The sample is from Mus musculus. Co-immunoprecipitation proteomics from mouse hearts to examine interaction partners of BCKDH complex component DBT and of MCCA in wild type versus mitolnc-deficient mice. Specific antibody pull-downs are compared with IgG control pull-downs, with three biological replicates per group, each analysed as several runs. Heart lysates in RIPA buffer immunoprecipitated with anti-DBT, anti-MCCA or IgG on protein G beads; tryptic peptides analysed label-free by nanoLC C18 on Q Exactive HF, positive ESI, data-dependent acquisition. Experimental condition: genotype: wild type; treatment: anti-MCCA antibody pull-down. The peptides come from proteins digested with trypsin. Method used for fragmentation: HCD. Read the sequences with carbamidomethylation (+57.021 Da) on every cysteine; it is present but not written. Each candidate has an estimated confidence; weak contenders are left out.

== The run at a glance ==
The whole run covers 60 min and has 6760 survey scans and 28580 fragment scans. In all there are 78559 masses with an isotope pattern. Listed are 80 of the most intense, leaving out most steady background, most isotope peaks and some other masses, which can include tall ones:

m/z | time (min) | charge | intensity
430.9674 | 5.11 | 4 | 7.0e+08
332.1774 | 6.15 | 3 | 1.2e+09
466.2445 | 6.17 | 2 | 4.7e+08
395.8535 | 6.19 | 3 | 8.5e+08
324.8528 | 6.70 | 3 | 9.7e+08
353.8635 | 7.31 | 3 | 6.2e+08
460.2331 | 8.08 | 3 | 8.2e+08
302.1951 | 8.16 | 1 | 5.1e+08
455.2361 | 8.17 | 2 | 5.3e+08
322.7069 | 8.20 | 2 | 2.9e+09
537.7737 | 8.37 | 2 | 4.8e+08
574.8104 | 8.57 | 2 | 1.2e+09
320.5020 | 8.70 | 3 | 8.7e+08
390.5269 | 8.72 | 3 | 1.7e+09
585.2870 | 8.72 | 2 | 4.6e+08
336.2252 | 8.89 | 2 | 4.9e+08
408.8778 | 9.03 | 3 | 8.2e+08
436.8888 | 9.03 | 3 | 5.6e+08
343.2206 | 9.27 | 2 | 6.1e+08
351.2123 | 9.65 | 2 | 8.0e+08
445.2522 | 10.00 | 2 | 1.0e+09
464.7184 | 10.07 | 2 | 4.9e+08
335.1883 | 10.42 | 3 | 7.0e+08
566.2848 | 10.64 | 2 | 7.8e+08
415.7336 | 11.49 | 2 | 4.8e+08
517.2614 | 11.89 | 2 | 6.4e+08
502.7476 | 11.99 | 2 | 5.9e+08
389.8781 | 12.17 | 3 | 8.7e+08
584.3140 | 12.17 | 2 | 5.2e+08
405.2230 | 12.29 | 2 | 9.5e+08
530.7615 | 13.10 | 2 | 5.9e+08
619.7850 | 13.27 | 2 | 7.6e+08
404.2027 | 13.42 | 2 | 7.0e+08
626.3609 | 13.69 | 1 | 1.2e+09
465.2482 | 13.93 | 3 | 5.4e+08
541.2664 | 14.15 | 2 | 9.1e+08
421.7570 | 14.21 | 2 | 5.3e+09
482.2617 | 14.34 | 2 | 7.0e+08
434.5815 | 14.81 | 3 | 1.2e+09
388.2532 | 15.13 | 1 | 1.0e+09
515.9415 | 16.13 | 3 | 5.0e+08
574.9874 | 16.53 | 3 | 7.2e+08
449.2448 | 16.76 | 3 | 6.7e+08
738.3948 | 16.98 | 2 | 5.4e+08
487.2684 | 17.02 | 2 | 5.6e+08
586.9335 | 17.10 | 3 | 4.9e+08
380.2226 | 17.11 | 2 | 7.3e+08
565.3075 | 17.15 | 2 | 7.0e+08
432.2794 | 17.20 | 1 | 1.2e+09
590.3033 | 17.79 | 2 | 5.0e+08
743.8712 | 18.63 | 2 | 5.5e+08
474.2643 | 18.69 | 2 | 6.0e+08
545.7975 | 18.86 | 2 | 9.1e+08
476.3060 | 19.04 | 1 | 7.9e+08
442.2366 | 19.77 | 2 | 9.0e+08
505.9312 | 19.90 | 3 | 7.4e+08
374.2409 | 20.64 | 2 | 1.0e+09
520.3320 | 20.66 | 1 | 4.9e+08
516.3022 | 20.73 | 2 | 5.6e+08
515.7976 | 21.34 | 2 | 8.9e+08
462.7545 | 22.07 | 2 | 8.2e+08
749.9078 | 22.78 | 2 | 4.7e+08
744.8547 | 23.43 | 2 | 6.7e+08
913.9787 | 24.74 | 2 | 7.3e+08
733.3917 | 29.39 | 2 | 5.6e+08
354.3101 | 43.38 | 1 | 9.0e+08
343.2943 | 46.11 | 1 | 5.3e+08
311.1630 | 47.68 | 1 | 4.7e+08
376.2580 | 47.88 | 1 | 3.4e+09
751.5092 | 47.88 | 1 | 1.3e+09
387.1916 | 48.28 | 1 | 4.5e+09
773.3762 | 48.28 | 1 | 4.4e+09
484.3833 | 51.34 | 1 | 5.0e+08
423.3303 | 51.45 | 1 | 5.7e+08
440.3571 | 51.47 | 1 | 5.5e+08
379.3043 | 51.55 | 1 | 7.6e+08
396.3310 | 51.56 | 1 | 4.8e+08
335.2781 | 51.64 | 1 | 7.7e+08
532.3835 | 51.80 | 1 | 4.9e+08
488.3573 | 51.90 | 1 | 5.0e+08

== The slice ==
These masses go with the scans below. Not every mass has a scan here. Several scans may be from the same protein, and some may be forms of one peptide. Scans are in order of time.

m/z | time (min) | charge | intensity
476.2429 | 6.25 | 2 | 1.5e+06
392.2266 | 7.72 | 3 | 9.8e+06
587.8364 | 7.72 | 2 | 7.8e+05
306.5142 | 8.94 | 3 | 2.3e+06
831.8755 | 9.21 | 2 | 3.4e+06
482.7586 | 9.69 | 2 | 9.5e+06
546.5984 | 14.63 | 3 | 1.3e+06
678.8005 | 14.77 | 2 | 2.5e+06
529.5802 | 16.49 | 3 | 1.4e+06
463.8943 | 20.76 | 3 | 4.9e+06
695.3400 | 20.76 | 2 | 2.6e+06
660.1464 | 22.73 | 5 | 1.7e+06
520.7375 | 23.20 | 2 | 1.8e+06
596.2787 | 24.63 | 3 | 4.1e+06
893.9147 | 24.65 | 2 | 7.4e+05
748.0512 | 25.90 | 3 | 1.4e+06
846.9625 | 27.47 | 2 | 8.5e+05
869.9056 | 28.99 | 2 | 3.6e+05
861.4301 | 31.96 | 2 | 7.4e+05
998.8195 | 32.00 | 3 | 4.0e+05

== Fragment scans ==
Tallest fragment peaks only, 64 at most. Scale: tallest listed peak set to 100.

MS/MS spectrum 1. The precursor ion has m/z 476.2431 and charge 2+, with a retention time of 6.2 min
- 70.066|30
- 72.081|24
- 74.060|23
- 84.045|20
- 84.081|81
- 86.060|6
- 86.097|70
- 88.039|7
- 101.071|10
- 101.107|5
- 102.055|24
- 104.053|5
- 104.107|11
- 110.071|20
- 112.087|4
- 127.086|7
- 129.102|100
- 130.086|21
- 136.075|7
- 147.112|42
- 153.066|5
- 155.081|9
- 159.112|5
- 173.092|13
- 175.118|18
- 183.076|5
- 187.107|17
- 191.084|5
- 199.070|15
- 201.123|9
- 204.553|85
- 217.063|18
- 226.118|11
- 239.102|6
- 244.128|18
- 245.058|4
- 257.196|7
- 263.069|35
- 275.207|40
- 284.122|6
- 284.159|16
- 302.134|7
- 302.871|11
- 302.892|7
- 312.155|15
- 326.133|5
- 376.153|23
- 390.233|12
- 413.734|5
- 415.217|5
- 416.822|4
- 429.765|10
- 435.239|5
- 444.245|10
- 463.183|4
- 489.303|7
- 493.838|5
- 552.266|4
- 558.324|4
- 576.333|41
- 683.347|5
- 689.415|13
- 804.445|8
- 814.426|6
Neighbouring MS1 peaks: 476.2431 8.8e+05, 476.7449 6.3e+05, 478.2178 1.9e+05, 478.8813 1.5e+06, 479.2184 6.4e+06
Interpreted peaks:
y1 +K: 147.112
y2 +K: 275.207
y3 +D: 390.233
y4 +V: 489.303
y5 +S: 576.333
y6 +L: 689.415
y7 +D: 804.445
b2 +M(+15.99)D: 263.069
b3 +L: 376.153
b4 +S: 463.183
y1-H2O: 129.102
y1-NH3: 130.086
y2-H2O: 257.196
y5-H2O: 558.324
b2-CH4SO: 199.070
b2-H2O: 245.058
b3-CH4SO: 312.155
prec-CH4SO++: 444.245
internal SVD-H2O: 284.122
internal SVD: 302.134
internal DLSV: 415.217
imm. V: 72.081
imm. K-NH3: 84.081
imm. L/I: 86.097
imm. D: 88.039
imm. K: 101.107
imm. M: 104.053
Proposed peptide: M(+15.99)DLSVDKK
Match probability: 99%
Source protein: Trinucleotide repeat-containing gene 6B protein (Tnrc6b, Q8BKI2)

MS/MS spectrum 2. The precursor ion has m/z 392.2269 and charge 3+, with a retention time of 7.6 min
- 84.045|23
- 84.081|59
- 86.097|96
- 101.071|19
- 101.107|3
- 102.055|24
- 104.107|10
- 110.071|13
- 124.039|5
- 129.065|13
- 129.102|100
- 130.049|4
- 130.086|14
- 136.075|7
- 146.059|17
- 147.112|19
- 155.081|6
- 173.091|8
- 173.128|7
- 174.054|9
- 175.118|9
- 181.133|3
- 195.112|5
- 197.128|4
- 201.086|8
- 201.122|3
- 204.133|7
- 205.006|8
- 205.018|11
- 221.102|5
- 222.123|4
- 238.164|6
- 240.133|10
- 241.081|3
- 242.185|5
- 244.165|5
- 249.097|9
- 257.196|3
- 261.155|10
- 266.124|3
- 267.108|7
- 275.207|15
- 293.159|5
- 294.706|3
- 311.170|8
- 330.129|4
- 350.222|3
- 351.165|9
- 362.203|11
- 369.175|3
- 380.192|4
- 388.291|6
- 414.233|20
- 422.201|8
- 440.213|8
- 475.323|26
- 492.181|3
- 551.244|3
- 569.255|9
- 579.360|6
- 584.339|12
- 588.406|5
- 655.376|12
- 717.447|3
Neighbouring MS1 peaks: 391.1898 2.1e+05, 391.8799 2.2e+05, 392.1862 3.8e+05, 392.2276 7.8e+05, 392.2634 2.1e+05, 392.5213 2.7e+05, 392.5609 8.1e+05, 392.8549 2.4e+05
Interpreted peaks:
y1 +K: 147.112
y2 +K: 275.207
y3 +L: 388.291
y4 +S: 475.323
y4++: 238.164
y5 +L: 588.406
y5++: 294.706
y6 +E: 717.447
y1-H2O: 129.102
y1-NH3: 130.086
y2-H2O: 257.196
y6-H2O++: 350.222
b2-H2O: 240.133
b3-H2O: 311.170
b4-H2O: 440.213
b4-NH3++: 221.102
b5-H2O: 569.255
a1: 102.055
internal AEE: 330.129
imm. E-H2O: 84.045
imm. K-NH3: 84.081
imm. L/I: 86.097
imm. K: 101.107
Proposed peptide: EKAEELSLKK
Match probability: 99%
Source protein: Myomesin-1 (Myom1, Q62234)

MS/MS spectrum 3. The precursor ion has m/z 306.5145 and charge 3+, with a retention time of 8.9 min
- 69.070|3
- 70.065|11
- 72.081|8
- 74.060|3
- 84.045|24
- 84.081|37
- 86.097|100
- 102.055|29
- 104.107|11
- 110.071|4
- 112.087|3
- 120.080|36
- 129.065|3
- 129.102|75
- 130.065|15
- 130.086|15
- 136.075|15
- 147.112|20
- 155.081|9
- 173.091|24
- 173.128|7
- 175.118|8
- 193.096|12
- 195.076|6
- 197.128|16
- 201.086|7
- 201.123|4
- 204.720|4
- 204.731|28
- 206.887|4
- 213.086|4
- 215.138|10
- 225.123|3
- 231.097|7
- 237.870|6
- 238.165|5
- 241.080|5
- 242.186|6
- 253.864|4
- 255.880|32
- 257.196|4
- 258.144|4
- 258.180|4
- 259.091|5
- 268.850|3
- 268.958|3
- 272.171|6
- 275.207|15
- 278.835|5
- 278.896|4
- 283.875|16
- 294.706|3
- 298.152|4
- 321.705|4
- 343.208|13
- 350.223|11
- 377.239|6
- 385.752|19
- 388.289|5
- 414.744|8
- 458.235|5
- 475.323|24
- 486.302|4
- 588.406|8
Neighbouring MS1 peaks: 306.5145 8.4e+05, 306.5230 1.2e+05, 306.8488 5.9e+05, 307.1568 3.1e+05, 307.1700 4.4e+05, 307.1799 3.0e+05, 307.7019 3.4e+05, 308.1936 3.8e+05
Relative to scan 2, the neutral mass is about 257.14 Da lighter. Recurring here: scan 2's y1, y2, y3, y4, y4++, y5 and y5++.
Interpreted peaks:
y1 +K: 147.112
y1++: 74.060
y2 +K: 275.207
y3 +L: 388.289
y4 +S: 475.323
y4++: 238.165
y5 +L: 588.406
y5++: 294.706
b2 +AE: 201.086
y1-H2O: 129.102
y1-NH3: 130.086
y2-H2O: 257.196
y2-NH3: 258.180
y6-H2O++: 350.223
y7-H2O++: 414.744
a2: 173.091
imm. E-H2O: 84.045
imm. K-NH3: 84.081
imm. L/I: 86.097
imm. E: 102.055
Proposed peptide: AEELSLKK
Match probability: 99%
Source protein: Myomesin-1 (Myom1, Q62234)

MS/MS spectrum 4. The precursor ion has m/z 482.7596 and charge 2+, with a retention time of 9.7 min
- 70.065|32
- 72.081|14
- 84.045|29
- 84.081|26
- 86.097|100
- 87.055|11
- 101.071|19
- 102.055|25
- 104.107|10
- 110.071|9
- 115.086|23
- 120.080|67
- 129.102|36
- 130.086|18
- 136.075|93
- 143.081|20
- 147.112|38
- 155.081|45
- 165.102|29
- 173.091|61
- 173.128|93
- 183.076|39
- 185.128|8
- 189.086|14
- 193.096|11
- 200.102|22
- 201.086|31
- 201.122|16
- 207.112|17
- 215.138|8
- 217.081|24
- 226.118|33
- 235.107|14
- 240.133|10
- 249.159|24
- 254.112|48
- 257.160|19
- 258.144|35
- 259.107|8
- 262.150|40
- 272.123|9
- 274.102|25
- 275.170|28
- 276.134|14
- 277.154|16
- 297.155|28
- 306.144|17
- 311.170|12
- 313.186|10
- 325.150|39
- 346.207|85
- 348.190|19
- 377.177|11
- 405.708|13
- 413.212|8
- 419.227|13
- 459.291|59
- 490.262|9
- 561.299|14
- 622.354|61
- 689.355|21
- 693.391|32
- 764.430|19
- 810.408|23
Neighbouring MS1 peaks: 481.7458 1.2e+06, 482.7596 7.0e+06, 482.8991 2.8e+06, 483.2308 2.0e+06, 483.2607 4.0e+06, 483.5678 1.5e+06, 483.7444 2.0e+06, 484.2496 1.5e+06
Interpreted peaks:
y1 +K: 147.112
y2 +Q: 275.170
y3 +A: 346.207
y4 +I: 459.291
y5 +Y: 622.354
y6 +A: 693.391
y7 +A: 764.430
b2 +EA: 201.086
b3 +A: 272.123
y1-H2O: 129.102
y1-NH3: 130.086
y2-H2O: 257.160
y2-NH3: 258.144
b2-H2O: 183.076
b3-H2O: 254.112
b4-H2O: 325.150
a1: 102.055
a2: 173.091
internal AA-CO: 115.086
internal AA: 143.081
internal IA: 185.128
internal AQ: 200.102
internal AY-CO: 207.112
internal AY: 235.107
internal YI-CO: 249.159
internal YI: 277.154
internal AAY: 306.144
internal IAQ: 313.186
internal AYI: 348.190
internal AAYI: 419.227
imm. E-H2O: 84.045
imm. K-NH3: 84.081
imm. L/I: 86.097
imm. Q: 101.071
imm. Y: 136.075
Proposed peptide: EAAAYIAQK
Match probability: 99%
Source protein: Myomesin-1 (Myom1, Q62234)

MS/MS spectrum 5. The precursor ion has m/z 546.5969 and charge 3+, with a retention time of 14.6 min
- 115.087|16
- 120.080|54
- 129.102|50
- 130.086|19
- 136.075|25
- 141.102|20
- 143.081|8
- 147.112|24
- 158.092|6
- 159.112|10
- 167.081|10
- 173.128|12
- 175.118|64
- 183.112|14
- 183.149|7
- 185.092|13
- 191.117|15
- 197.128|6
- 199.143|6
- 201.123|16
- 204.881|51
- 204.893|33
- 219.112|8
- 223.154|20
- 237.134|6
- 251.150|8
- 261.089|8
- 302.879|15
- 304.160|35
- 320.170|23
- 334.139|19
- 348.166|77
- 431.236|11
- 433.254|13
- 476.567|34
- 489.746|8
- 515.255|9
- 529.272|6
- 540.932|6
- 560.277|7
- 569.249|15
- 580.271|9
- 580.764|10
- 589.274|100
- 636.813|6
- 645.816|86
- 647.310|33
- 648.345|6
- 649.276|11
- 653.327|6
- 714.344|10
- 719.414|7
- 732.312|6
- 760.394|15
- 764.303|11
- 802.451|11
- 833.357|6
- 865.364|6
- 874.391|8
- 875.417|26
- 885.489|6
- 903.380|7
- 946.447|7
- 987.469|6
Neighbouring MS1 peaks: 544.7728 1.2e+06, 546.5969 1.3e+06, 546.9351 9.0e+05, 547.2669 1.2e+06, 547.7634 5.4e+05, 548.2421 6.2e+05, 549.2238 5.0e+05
Interpreted peaks:
y1 +R: 175.118
y2 +E: 304.160
y5 +SEE: 649.276
y6 +D: 764.303
y10++: 589.274
y11++ +I: 645.816
y12++ +H: 714.344
y12+++: 476.567
b3 +(-17.03)-QVH: 348.166
y1-NH3: 158.092
y7-NH3: 903.380
y10-H2O++: 580.271
y10-NH3++: 580.764
y11-H2O++: 636.813
a2: 183.112
a3: 320.170
Proposed peptide: (-17.03)-QVHISGIRDSEEER
Match probability: 90%
Source protein: Myomesin-1 (Myom1, Q62234)
Probable second peptide in the scan: FADLSEAANR, charge 2, m/z 547.27; its peaks: b2 219.112, b3 334.139, y4 431.236, y5 560.277, y6 647.310, y7 760.394, y8 875.417

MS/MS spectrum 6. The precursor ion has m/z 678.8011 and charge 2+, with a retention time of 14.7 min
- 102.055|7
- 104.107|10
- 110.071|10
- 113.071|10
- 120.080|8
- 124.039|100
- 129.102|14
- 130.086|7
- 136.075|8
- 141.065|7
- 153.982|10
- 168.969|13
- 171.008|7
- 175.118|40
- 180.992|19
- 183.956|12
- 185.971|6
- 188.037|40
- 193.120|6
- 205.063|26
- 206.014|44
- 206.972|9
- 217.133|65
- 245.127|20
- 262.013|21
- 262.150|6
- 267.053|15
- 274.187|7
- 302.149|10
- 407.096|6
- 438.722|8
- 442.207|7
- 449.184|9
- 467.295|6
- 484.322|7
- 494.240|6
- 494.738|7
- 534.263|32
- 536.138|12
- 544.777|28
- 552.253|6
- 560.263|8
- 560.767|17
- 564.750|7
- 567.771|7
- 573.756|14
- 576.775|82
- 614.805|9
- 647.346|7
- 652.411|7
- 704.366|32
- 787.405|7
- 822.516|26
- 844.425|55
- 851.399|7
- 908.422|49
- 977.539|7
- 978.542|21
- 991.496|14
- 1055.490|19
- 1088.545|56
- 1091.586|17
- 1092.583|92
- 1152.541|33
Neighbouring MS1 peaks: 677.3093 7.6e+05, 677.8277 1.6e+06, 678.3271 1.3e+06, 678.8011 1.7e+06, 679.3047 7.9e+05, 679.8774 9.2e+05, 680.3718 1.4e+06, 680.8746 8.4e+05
Interpreted peaks:
y1 +R: 175.118
y2 +S: 262.150
y5 +GNT: 534.263
y6 +L: 647.346
y7 +G: 704.366
y8 +M(+15.99): 851.399
y9 +G: 908.422
y10 +F: 1055.490
y11 +P: 1152.541
y11++: 576.775
b2 +GM(+15.99): 205.063
b4 +PF: 449.184
y8-CH4SO: 787.405
y9-CH4SO: 844.425
y10-CH4SO: 991.496
y11-CH4SO: 1088.545
y11-CH4SO++: 544.777
y11-H2O++: 567.771
b2-CH4SO: 141.065
b5-CH4SO: 442.207
internal PFG: 302.149
imm. F: 120.080
Proposed peptide: GM(+15.99)PFGM(+15.99)GLGNTSR
Match probability: 99%
Source protein: Trinucleotide repeat-containing gene 6B protein (Tnrc6b, Q8BKI2)

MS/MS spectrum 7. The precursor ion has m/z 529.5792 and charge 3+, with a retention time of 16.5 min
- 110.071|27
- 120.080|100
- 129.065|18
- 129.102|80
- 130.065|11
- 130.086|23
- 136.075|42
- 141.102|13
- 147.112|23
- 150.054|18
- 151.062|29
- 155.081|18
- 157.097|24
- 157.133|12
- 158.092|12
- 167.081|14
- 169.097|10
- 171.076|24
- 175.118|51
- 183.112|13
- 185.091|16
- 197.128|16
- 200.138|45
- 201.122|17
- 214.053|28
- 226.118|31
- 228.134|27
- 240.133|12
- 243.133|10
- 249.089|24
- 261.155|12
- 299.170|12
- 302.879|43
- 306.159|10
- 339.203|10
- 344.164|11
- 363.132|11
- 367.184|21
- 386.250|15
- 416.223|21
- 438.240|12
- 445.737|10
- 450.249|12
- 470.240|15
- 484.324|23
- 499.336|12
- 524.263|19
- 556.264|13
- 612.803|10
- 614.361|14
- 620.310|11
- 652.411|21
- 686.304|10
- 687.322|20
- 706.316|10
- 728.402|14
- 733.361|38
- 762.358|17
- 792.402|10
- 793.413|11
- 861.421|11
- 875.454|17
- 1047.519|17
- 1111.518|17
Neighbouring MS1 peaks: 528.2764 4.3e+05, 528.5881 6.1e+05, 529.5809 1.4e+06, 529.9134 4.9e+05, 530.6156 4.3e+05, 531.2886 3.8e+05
Interpreted peaks:
y1 +K: 147.112
y3 +M(+15.99)R: 450.249
y6 +NDI: 792.402
y7++ +F: 470.240
y9 +GD: 1111.518
y9++: 556.264
y10++ +L: 612.803
b2 +TM(+15.99): 249.089
b3 +N: 363.132
y1-H2O: 129.102
y1-NH3: 130.086
y3-CH4SO: 386.250
y4-CH4SO: 499.336
y5-CH4SO: 614.361
y6-CH4SO: 728.402
y7-CH4SO++: 438.240
y9-CH4SO: 1047.519
y9-CH4SO++: 524.263
b2-CH4SO: 185.091
imm. F: 120.080
Proposed peptide: TM(+15.99)NLGDFNDIM(+15.99)RK
Match probability: 99%
Source protein: Trinucleotide repeat-containing gene 6B protein (Tnrc6b, Q8BKI2)

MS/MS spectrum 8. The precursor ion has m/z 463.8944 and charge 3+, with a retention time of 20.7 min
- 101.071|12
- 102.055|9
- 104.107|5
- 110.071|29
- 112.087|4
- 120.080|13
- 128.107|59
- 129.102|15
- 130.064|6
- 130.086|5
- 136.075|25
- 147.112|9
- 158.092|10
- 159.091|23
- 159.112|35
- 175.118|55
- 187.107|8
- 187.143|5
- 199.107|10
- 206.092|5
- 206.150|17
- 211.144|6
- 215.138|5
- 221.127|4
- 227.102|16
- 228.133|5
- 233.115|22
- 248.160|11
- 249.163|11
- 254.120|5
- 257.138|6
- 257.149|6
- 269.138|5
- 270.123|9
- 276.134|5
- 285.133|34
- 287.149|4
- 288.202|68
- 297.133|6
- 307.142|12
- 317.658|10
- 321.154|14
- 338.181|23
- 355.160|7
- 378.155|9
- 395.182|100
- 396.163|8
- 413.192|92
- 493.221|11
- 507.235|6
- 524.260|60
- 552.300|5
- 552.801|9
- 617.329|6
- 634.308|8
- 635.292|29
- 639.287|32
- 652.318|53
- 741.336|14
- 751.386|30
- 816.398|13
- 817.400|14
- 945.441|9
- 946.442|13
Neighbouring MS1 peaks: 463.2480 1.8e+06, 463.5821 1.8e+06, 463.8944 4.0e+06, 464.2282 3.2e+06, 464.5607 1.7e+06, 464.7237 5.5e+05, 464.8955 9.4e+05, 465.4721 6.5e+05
Interpreted peaks:
y1 +R: 175.118
y2 +Y: 338.181
y3 +W: 524.260
y4 +Q: 652.318
y5 +V: 751.386
b2 +HF: 285.133
b3 +Q: 413.192
b5 +PE: 639.287
y1-NH3: 158.092
y2-NH3: 321.154
y3-NH3: 507.235
y3-NH3++: 254.120
y4-H2O: 634.308
y4-NH3: 635.292
b3-H2O: 395.182
b3-NH3: 396.163
b4-NH3: 493.221
a2: 257.138
internal PE-CO: 199.107
internal PE: 227.102
internal VQ: 228.133
internal FQ: 276.134
internal QPE: 355.160
imm. Q: 101.071
imm. E: 102.055
imm. H: 110.071
imm. R-NH3: 112.087
imm. F: 120.080
imm. Y: 136.075
imm. W: 159.091
Proposed peptide: HFQPEVQWYR
Match probability: 99%
Source protein: Myomesin-1 (Myom1, Q62234)

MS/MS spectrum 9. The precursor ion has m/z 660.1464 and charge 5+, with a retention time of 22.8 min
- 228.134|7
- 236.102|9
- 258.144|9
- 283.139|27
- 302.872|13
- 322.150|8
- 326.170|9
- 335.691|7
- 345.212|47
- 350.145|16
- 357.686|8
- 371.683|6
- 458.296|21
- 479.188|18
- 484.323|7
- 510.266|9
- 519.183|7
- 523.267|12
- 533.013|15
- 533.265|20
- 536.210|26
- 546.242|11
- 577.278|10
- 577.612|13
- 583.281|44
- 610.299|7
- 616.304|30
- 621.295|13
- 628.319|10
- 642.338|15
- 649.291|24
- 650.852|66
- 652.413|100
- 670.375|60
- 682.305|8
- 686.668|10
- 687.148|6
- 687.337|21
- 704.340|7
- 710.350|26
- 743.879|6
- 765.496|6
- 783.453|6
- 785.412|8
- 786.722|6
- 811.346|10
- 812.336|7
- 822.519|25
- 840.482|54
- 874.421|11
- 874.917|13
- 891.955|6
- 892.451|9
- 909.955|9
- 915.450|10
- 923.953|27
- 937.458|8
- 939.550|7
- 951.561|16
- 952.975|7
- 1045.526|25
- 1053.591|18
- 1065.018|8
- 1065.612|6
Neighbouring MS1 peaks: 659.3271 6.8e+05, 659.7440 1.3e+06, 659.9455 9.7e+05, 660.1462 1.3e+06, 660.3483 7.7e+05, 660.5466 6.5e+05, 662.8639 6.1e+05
Interpreted peaks:
y3 +PTK: 345.212
y4 +L: 458.296
y6 +PD: 670.375
y6++: 335.691
y7 +L: 783.453
y8 +G: 840.482
y9 +V: 939.550
y10 +N: 1053.591
b3 +HSP: 322.150
b5 +SH: 546.242
b7++ +PV: 371.683
b14++: 743.879
b16++ +NM(+15.99): 874.421
b16+++: 583.281
b17++ +V: 923.953
b17+++: 616.304
b19+++ +PN: 686.668
b20++ +A: 1065.018
b20+++: 710.350
internal PNA: 283.139
internal LPD: 326.170
internal PNALN: 510.266
b16++ isotope: 874.917
Proposed peptide: HSPSHPVGPKPHLDNM(+15.99)VPNALNVGLPDLPTK via the M+2 peak
Match probability: 95%
Source protein: Trinucleotide repeat-containing gene 6B protein (Tnrc6b, Q8BKI2)

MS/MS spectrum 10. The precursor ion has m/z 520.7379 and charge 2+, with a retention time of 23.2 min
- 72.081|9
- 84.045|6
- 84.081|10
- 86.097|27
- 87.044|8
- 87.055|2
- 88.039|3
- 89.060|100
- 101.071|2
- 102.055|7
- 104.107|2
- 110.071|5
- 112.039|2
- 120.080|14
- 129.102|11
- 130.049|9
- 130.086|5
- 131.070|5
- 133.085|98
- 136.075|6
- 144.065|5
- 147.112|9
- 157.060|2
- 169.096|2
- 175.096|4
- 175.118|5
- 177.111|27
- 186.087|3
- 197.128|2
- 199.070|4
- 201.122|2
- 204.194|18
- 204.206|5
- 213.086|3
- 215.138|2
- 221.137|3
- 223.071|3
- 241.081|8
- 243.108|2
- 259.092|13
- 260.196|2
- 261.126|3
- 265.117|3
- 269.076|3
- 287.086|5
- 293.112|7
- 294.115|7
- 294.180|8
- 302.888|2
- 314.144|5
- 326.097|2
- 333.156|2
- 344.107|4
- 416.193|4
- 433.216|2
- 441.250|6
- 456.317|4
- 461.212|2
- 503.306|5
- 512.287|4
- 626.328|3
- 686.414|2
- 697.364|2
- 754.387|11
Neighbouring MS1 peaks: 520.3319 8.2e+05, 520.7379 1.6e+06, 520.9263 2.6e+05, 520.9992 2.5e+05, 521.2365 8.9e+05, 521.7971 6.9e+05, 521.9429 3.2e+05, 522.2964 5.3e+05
Interpreted peaks:
y1 +K: 147.112
y2 +F: 294.180
y3 +F: 441.250
y4 +A: 512.287
y5 +N: 626.328
y6 +A: 697.364
y7 +G: 754.387
b2 +(+42.01)-DE: 287.086
b3 +G: 344.107
y1-H2O: 129.102
y1-NH3: 130.086
y8-H2O++: 433.216
b2-H2O: 269.076
b3-H2O: 326.097
a1: 130.049
a2: 259.092
imm. E-H2O: 84.045
imm. K-NH3: 84.081
imm. N: 87.055
imm. D: 88.039
imm. E: 102.055
imm. F: 120.080
Proposed peptide: (+42.01)-DEGANAFFK
Match probability: 65%
Lower-ranked matches: anything else - 35%
Source protein: ADP/ATP translocase 1 (Slc25a4, P48962), if the peptide is right

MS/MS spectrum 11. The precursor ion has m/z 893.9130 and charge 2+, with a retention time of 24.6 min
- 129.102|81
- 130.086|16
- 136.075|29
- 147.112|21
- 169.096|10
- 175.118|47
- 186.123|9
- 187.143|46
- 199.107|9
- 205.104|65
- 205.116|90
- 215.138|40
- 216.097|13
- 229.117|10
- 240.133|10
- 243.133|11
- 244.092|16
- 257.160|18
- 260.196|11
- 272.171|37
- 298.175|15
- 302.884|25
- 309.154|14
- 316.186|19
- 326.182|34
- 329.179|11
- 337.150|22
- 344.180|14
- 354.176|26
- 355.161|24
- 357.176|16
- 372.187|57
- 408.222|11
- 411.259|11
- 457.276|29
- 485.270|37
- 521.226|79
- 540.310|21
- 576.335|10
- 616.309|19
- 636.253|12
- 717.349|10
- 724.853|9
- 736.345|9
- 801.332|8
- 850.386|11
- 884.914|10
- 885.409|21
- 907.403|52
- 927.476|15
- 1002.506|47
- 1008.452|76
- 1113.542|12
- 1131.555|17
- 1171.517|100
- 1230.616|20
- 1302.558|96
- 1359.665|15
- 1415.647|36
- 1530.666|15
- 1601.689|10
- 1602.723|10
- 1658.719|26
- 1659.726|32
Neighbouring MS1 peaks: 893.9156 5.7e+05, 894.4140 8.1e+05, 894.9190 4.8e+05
Interpreted peaks:
y1 +R: 175.118
y3 +CW: 521.226
y4 +D: 636.253
y6 +TL: 850.386
y7 +G: 907.403
y8 +T: 1008.452
y9 +Y: 1171.517
y10 +M: 1302.558
y11 +I: 1415.647
y12 +D: 1530.666
y13 +A: 1601.689
y14 +G: 1658.719
b2 +KG: 186.123
b3 +A: 257.160
b4 +D: 372.187
b5 +I: 485.270
b6 +M: 616.309
b2-NH3: 169.096
b3-NH3: 240.133
b4-H2O: 354.176
b4-NH3: 355.161
a5: 457.276
prec-H2O++: 884.914
internal DI: 229.117
internal GAD: 244.092
internal GADI: 357.176
imm. Y: 136.075
y14 isotope: 1659.726
Proposed peptide: KGADIMYTGTLDCWR
Match probability: 99%
Source protein: ADP/ATP translocase 1 (Slc25a4, P48962)
Probable second peptide in the scan: TITLEVEPSDTIENVK, charge 2, m/z 894.47; its peaks: y1 147.112, b2 215.138, b3 316.186, y9 1002.506, y10 1131.555, y11 1230.616, y12 1359.665

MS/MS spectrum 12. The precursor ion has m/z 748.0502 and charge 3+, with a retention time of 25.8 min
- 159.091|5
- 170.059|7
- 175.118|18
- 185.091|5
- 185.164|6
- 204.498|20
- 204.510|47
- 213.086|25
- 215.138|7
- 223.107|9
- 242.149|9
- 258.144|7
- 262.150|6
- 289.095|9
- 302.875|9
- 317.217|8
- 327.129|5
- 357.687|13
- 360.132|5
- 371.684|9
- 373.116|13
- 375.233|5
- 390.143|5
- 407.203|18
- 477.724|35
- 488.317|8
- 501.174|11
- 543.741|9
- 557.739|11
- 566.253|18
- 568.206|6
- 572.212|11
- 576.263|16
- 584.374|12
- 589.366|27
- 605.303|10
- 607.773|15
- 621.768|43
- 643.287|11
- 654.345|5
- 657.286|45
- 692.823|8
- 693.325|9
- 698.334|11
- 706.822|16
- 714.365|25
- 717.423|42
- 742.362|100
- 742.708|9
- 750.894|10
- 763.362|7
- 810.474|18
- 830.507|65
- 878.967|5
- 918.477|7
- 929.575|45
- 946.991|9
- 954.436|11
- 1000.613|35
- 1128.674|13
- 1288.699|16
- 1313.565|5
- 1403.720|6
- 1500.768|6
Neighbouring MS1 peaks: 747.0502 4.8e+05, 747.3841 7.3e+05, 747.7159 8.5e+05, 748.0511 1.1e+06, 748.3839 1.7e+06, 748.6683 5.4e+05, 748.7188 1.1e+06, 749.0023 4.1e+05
Interpreted peaks:
y1 +R: 175.118
y2 +S: 262.150
y3 +L: 375.233
y4 +L: 488.317
y5 +T: 589.366
y6 +Q: 717.423
y7 +L: 830.507
y8 +V: 929.575
y9 +A: 1000.613
y10 +Q: 1128.674
y11 +C: 1288.699
y12 +D: 1403.720
y13 +P: 1500.768
y13++: 750.894
y16++ +PTH: 918.477
b3 +SYR: 407.203
b5 +PT: 605.303
b6 +H: 742.362
b6++: 371.684
b8 +PD: 954.436
b8++: 477.724
b9++ +C: 557.739
b10++ +Q: 621.768
b11 +A: 1313.565
b11++: 657.286
b12++ +V: 706.822
b13++ +L: 763.362
a2: 223.107
a6: 714.365
internal PD-CO: 185.091
internal PD: 213.086
internal TL: 215.138
internal LQ: 242.149
internal CQ: 289.095
internal CQA: 360.132
internal PDC: 373.116
internal PDCQ: 501.174
internal PDCQA: 572.212
Proposed peptide: SYRPTHPDCQAVLQTLLSR
Match probability: 99%
Source protein: Trinucleotide repeat-containing gene 6B protein (Tnrc6b, Q8BKI2)

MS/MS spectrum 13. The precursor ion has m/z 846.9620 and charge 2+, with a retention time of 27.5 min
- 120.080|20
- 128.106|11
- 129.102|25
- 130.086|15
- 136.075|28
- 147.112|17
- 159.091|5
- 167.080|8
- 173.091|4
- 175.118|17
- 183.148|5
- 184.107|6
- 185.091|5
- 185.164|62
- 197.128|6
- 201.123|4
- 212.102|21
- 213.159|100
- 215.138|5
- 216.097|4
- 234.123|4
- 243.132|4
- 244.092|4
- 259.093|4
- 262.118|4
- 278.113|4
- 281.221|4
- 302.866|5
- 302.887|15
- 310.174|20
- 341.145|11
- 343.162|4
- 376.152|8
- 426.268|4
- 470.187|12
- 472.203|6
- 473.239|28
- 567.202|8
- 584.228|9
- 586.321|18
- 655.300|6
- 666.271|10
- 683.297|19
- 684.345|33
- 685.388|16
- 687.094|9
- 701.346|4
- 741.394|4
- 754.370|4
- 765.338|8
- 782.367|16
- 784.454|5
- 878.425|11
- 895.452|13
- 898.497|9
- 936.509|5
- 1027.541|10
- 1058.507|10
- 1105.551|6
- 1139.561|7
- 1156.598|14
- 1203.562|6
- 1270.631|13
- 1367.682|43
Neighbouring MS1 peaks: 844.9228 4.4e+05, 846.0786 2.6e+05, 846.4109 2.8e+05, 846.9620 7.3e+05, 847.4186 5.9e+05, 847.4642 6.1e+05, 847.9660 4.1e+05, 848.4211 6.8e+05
Interpreted peaks:
y1 +K: 147.112
y2 +Y: 310.174
y3 +Y: 473.239
y4 +I: 586.321
y5 +V: 685.388
y6 +V: 784.454
y7 +N: 898.497
y8 +E: 1027.541
y9 +E: 1156.598
y10 +N: 1270.631
y11 +P: 1367.682
y11++: 684.345
b2 +IV: 213.159
y1-H2O: 129.102
y1-NH3: 130.086
y9-NH3: 1139.561
a2: 185.164
internal PN-CO: 184.107
internal PN: 212.102
internal NE-CO: 216.097
internal NE: 244.092
internal EE: 259.093
internal PNE: 341.145
internal ENV: 343.162
internal NVVI: 426.268
internal PNEE: 470.187
internal EENV: 472.203
internal PNEEN: 584.228
internal PNEENV: 683.297
imm. Y: 136.075
Proposed peptide: IVIPNEENVVIYYK
Match probability: 99%
Source protein: Exosome RNA helicase MTR4 (Mtrex, Q9CZU3)

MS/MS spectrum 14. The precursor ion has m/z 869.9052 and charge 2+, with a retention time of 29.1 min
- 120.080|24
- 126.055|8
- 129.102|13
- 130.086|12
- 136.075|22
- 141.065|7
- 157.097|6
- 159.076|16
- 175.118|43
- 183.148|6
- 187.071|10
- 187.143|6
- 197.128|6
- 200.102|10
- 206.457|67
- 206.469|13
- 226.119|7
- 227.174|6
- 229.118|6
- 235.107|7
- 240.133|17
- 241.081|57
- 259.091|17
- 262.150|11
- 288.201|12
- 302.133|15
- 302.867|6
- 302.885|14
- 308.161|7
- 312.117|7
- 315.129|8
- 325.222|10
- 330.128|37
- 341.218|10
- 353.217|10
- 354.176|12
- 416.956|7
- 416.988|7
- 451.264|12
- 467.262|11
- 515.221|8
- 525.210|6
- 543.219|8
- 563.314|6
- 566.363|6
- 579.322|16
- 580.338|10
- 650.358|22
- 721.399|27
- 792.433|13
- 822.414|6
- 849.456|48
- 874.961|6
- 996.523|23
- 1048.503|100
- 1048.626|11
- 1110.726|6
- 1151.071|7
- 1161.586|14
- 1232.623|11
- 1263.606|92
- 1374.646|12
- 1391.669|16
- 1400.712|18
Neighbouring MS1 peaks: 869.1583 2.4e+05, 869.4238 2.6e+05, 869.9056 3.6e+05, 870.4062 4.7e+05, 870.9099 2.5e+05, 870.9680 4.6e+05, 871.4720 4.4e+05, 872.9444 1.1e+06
Interpreted peaks: no ion series assigned
Proposed peptide: no reliable match

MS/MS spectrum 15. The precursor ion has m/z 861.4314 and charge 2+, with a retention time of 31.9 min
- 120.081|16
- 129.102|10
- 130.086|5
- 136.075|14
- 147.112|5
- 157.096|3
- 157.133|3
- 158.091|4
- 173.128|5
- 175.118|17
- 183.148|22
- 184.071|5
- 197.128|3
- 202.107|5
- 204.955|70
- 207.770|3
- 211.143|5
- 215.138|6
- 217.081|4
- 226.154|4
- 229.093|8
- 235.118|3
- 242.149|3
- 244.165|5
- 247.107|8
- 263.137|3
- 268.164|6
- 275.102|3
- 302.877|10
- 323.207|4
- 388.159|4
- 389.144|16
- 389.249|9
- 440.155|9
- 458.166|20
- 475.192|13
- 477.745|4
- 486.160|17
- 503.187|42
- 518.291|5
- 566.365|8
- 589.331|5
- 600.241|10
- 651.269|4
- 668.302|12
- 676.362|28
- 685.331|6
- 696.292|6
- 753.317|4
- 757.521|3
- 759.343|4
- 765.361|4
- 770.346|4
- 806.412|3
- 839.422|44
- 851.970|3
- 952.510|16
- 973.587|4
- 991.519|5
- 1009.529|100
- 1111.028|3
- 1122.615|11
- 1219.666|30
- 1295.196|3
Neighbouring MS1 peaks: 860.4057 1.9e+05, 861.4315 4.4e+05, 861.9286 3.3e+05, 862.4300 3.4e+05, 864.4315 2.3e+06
Interpreted peaks:
y1 +R: 175.118
y3 +TL: 389.249
y4 +E: 518.291
y5 +A: 589.331
y6 +S: 676.362
y7 +Y: 839.422
y8 +L: 952.510
y9 +G: 1009.529
y10 +I: 1122.615
y11 +P: 1219.666
b2 +(-17.03)-QY: 275.102
b3 +N: 389.144
b4 +N: 503.187
b5 +P: 600.241
b7 +IG: 770.346
y1-NH3: 158.091
y9-H2O: 991.519
b4-NH3: 486.160
b6-NH3: 696.292
b7-NH3: 753.317
a2: 247.107
a4: 475.192
internal PI-CO: 183.148
internal TL-H2O: 197.128
internal PI: 211.143
internal TL: 215.138
internal NN: 229.093
internal PIG: 268.164
imm. Y: 136.075
Proposed peptide: (-17.03)-QYNNPIGLYSAETLR
Match probability: 90%
Source protein: LIM domain-binding protein 3 (Ldb3, Q9JKS4)

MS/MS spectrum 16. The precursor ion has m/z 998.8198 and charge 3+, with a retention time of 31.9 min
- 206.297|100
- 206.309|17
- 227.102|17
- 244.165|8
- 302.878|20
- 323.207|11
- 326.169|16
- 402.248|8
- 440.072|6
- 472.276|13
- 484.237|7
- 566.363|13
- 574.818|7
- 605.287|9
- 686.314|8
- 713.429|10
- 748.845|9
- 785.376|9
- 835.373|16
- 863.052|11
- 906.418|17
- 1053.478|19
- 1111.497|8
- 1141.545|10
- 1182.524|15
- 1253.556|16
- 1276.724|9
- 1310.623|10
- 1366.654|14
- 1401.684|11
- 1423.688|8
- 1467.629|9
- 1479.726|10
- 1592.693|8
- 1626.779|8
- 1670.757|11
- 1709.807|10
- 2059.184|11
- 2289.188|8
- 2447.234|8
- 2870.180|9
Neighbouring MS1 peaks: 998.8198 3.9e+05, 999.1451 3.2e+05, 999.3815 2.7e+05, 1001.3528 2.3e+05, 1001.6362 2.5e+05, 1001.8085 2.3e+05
Interpreted peaks:
y5: 605.287
y7 +TE: 835.373
y8 +A: 906.418
y9 +F: 1053.478
y10 +E: 1182.524
y11 +A: 1253.556
y12 +L: 1366.654
y13 +I: 1479.726
b10: 1141.545
b14-H2O++: 748.845
Proposed peptide: AQTALHM(+15.99)CVLGNTTILAEFATEDEVSR via the M+1 peak
Match probability: 85%
Lower-ranked matches: anything else - 15%
Source protein: Trinucleotide repeat-containing gene 6B protein (Tnrc6b, Q8BKI2)

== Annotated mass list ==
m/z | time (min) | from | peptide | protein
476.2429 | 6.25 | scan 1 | M(+15.99)DLSVDKK | Tnrc6b
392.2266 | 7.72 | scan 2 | EKAEELSLKK | Myom1
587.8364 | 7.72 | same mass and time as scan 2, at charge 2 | EKAEELSLKK | Myom1
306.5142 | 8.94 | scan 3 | AEELSLKK | Myom1
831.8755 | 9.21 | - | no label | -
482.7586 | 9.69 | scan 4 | EAAAYIAQK | Myom1
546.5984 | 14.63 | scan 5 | (-17.03)-QVHISGIRDSEEER | Myom1
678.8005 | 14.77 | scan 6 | GM(+15.99)PFGM(+15.99)GLGNTSR | Tnrc6b
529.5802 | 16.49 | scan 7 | TM(+15.99)NLGDFNDIM(+15.99)RK | Tnrc6b
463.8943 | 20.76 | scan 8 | HFQPEVQWYR | Myom1
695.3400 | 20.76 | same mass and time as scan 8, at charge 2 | HFQPEVQWYR | Myom1
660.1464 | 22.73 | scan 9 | HSPSHPVGPKPHLDNM(+15.99)VPNALNVGLPDLPTK via the M+2 peak | Tnrc6b
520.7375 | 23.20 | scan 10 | (+42.01)-DEGANAFFK (uncertain) | Slc25a4, if the peptide is right
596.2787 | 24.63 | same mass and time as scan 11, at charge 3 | KGADIMYTGTLDCWR | Slc25a4
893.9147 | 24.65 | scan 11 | KGADIMYTGTLDCWR | Slc25a4
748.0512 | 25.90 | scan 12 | SYRPTHPDCQAVLQTLLSR | Tnrc6b
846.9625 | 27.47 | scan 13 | IVIPNEENVVIYYK | Mtrex
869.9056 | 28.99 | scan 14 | no label | -
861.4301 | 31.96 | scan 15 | (-17.03)-QYNNPIGLYSAETLR | Ldb3
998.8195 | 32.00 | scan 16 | AQTALHM(+15.99)CVLGNTTILAEFATEDEVSR via the M+1 peak | Tnrc6b

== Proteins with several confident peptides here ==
- Scans 1, 6, 7, 9, 12 and 16: 6 peptides of Trinucleotide repeat-containing gene 6B protein (Tnrc6b, Q8BKI2). These scans cover residues 430-442, 629-647, 1117-1124, 1131-1143, 1312-1342 and 1676-1702 of its 1810 residues.
- Scans 2, 3, 4, 5 and 8: 5 peptides of Myomesin-1 (Myom1, Q62234). These scans cover residues 156-169, 172-180, 228-237 and 416-425 of its 1667 residues.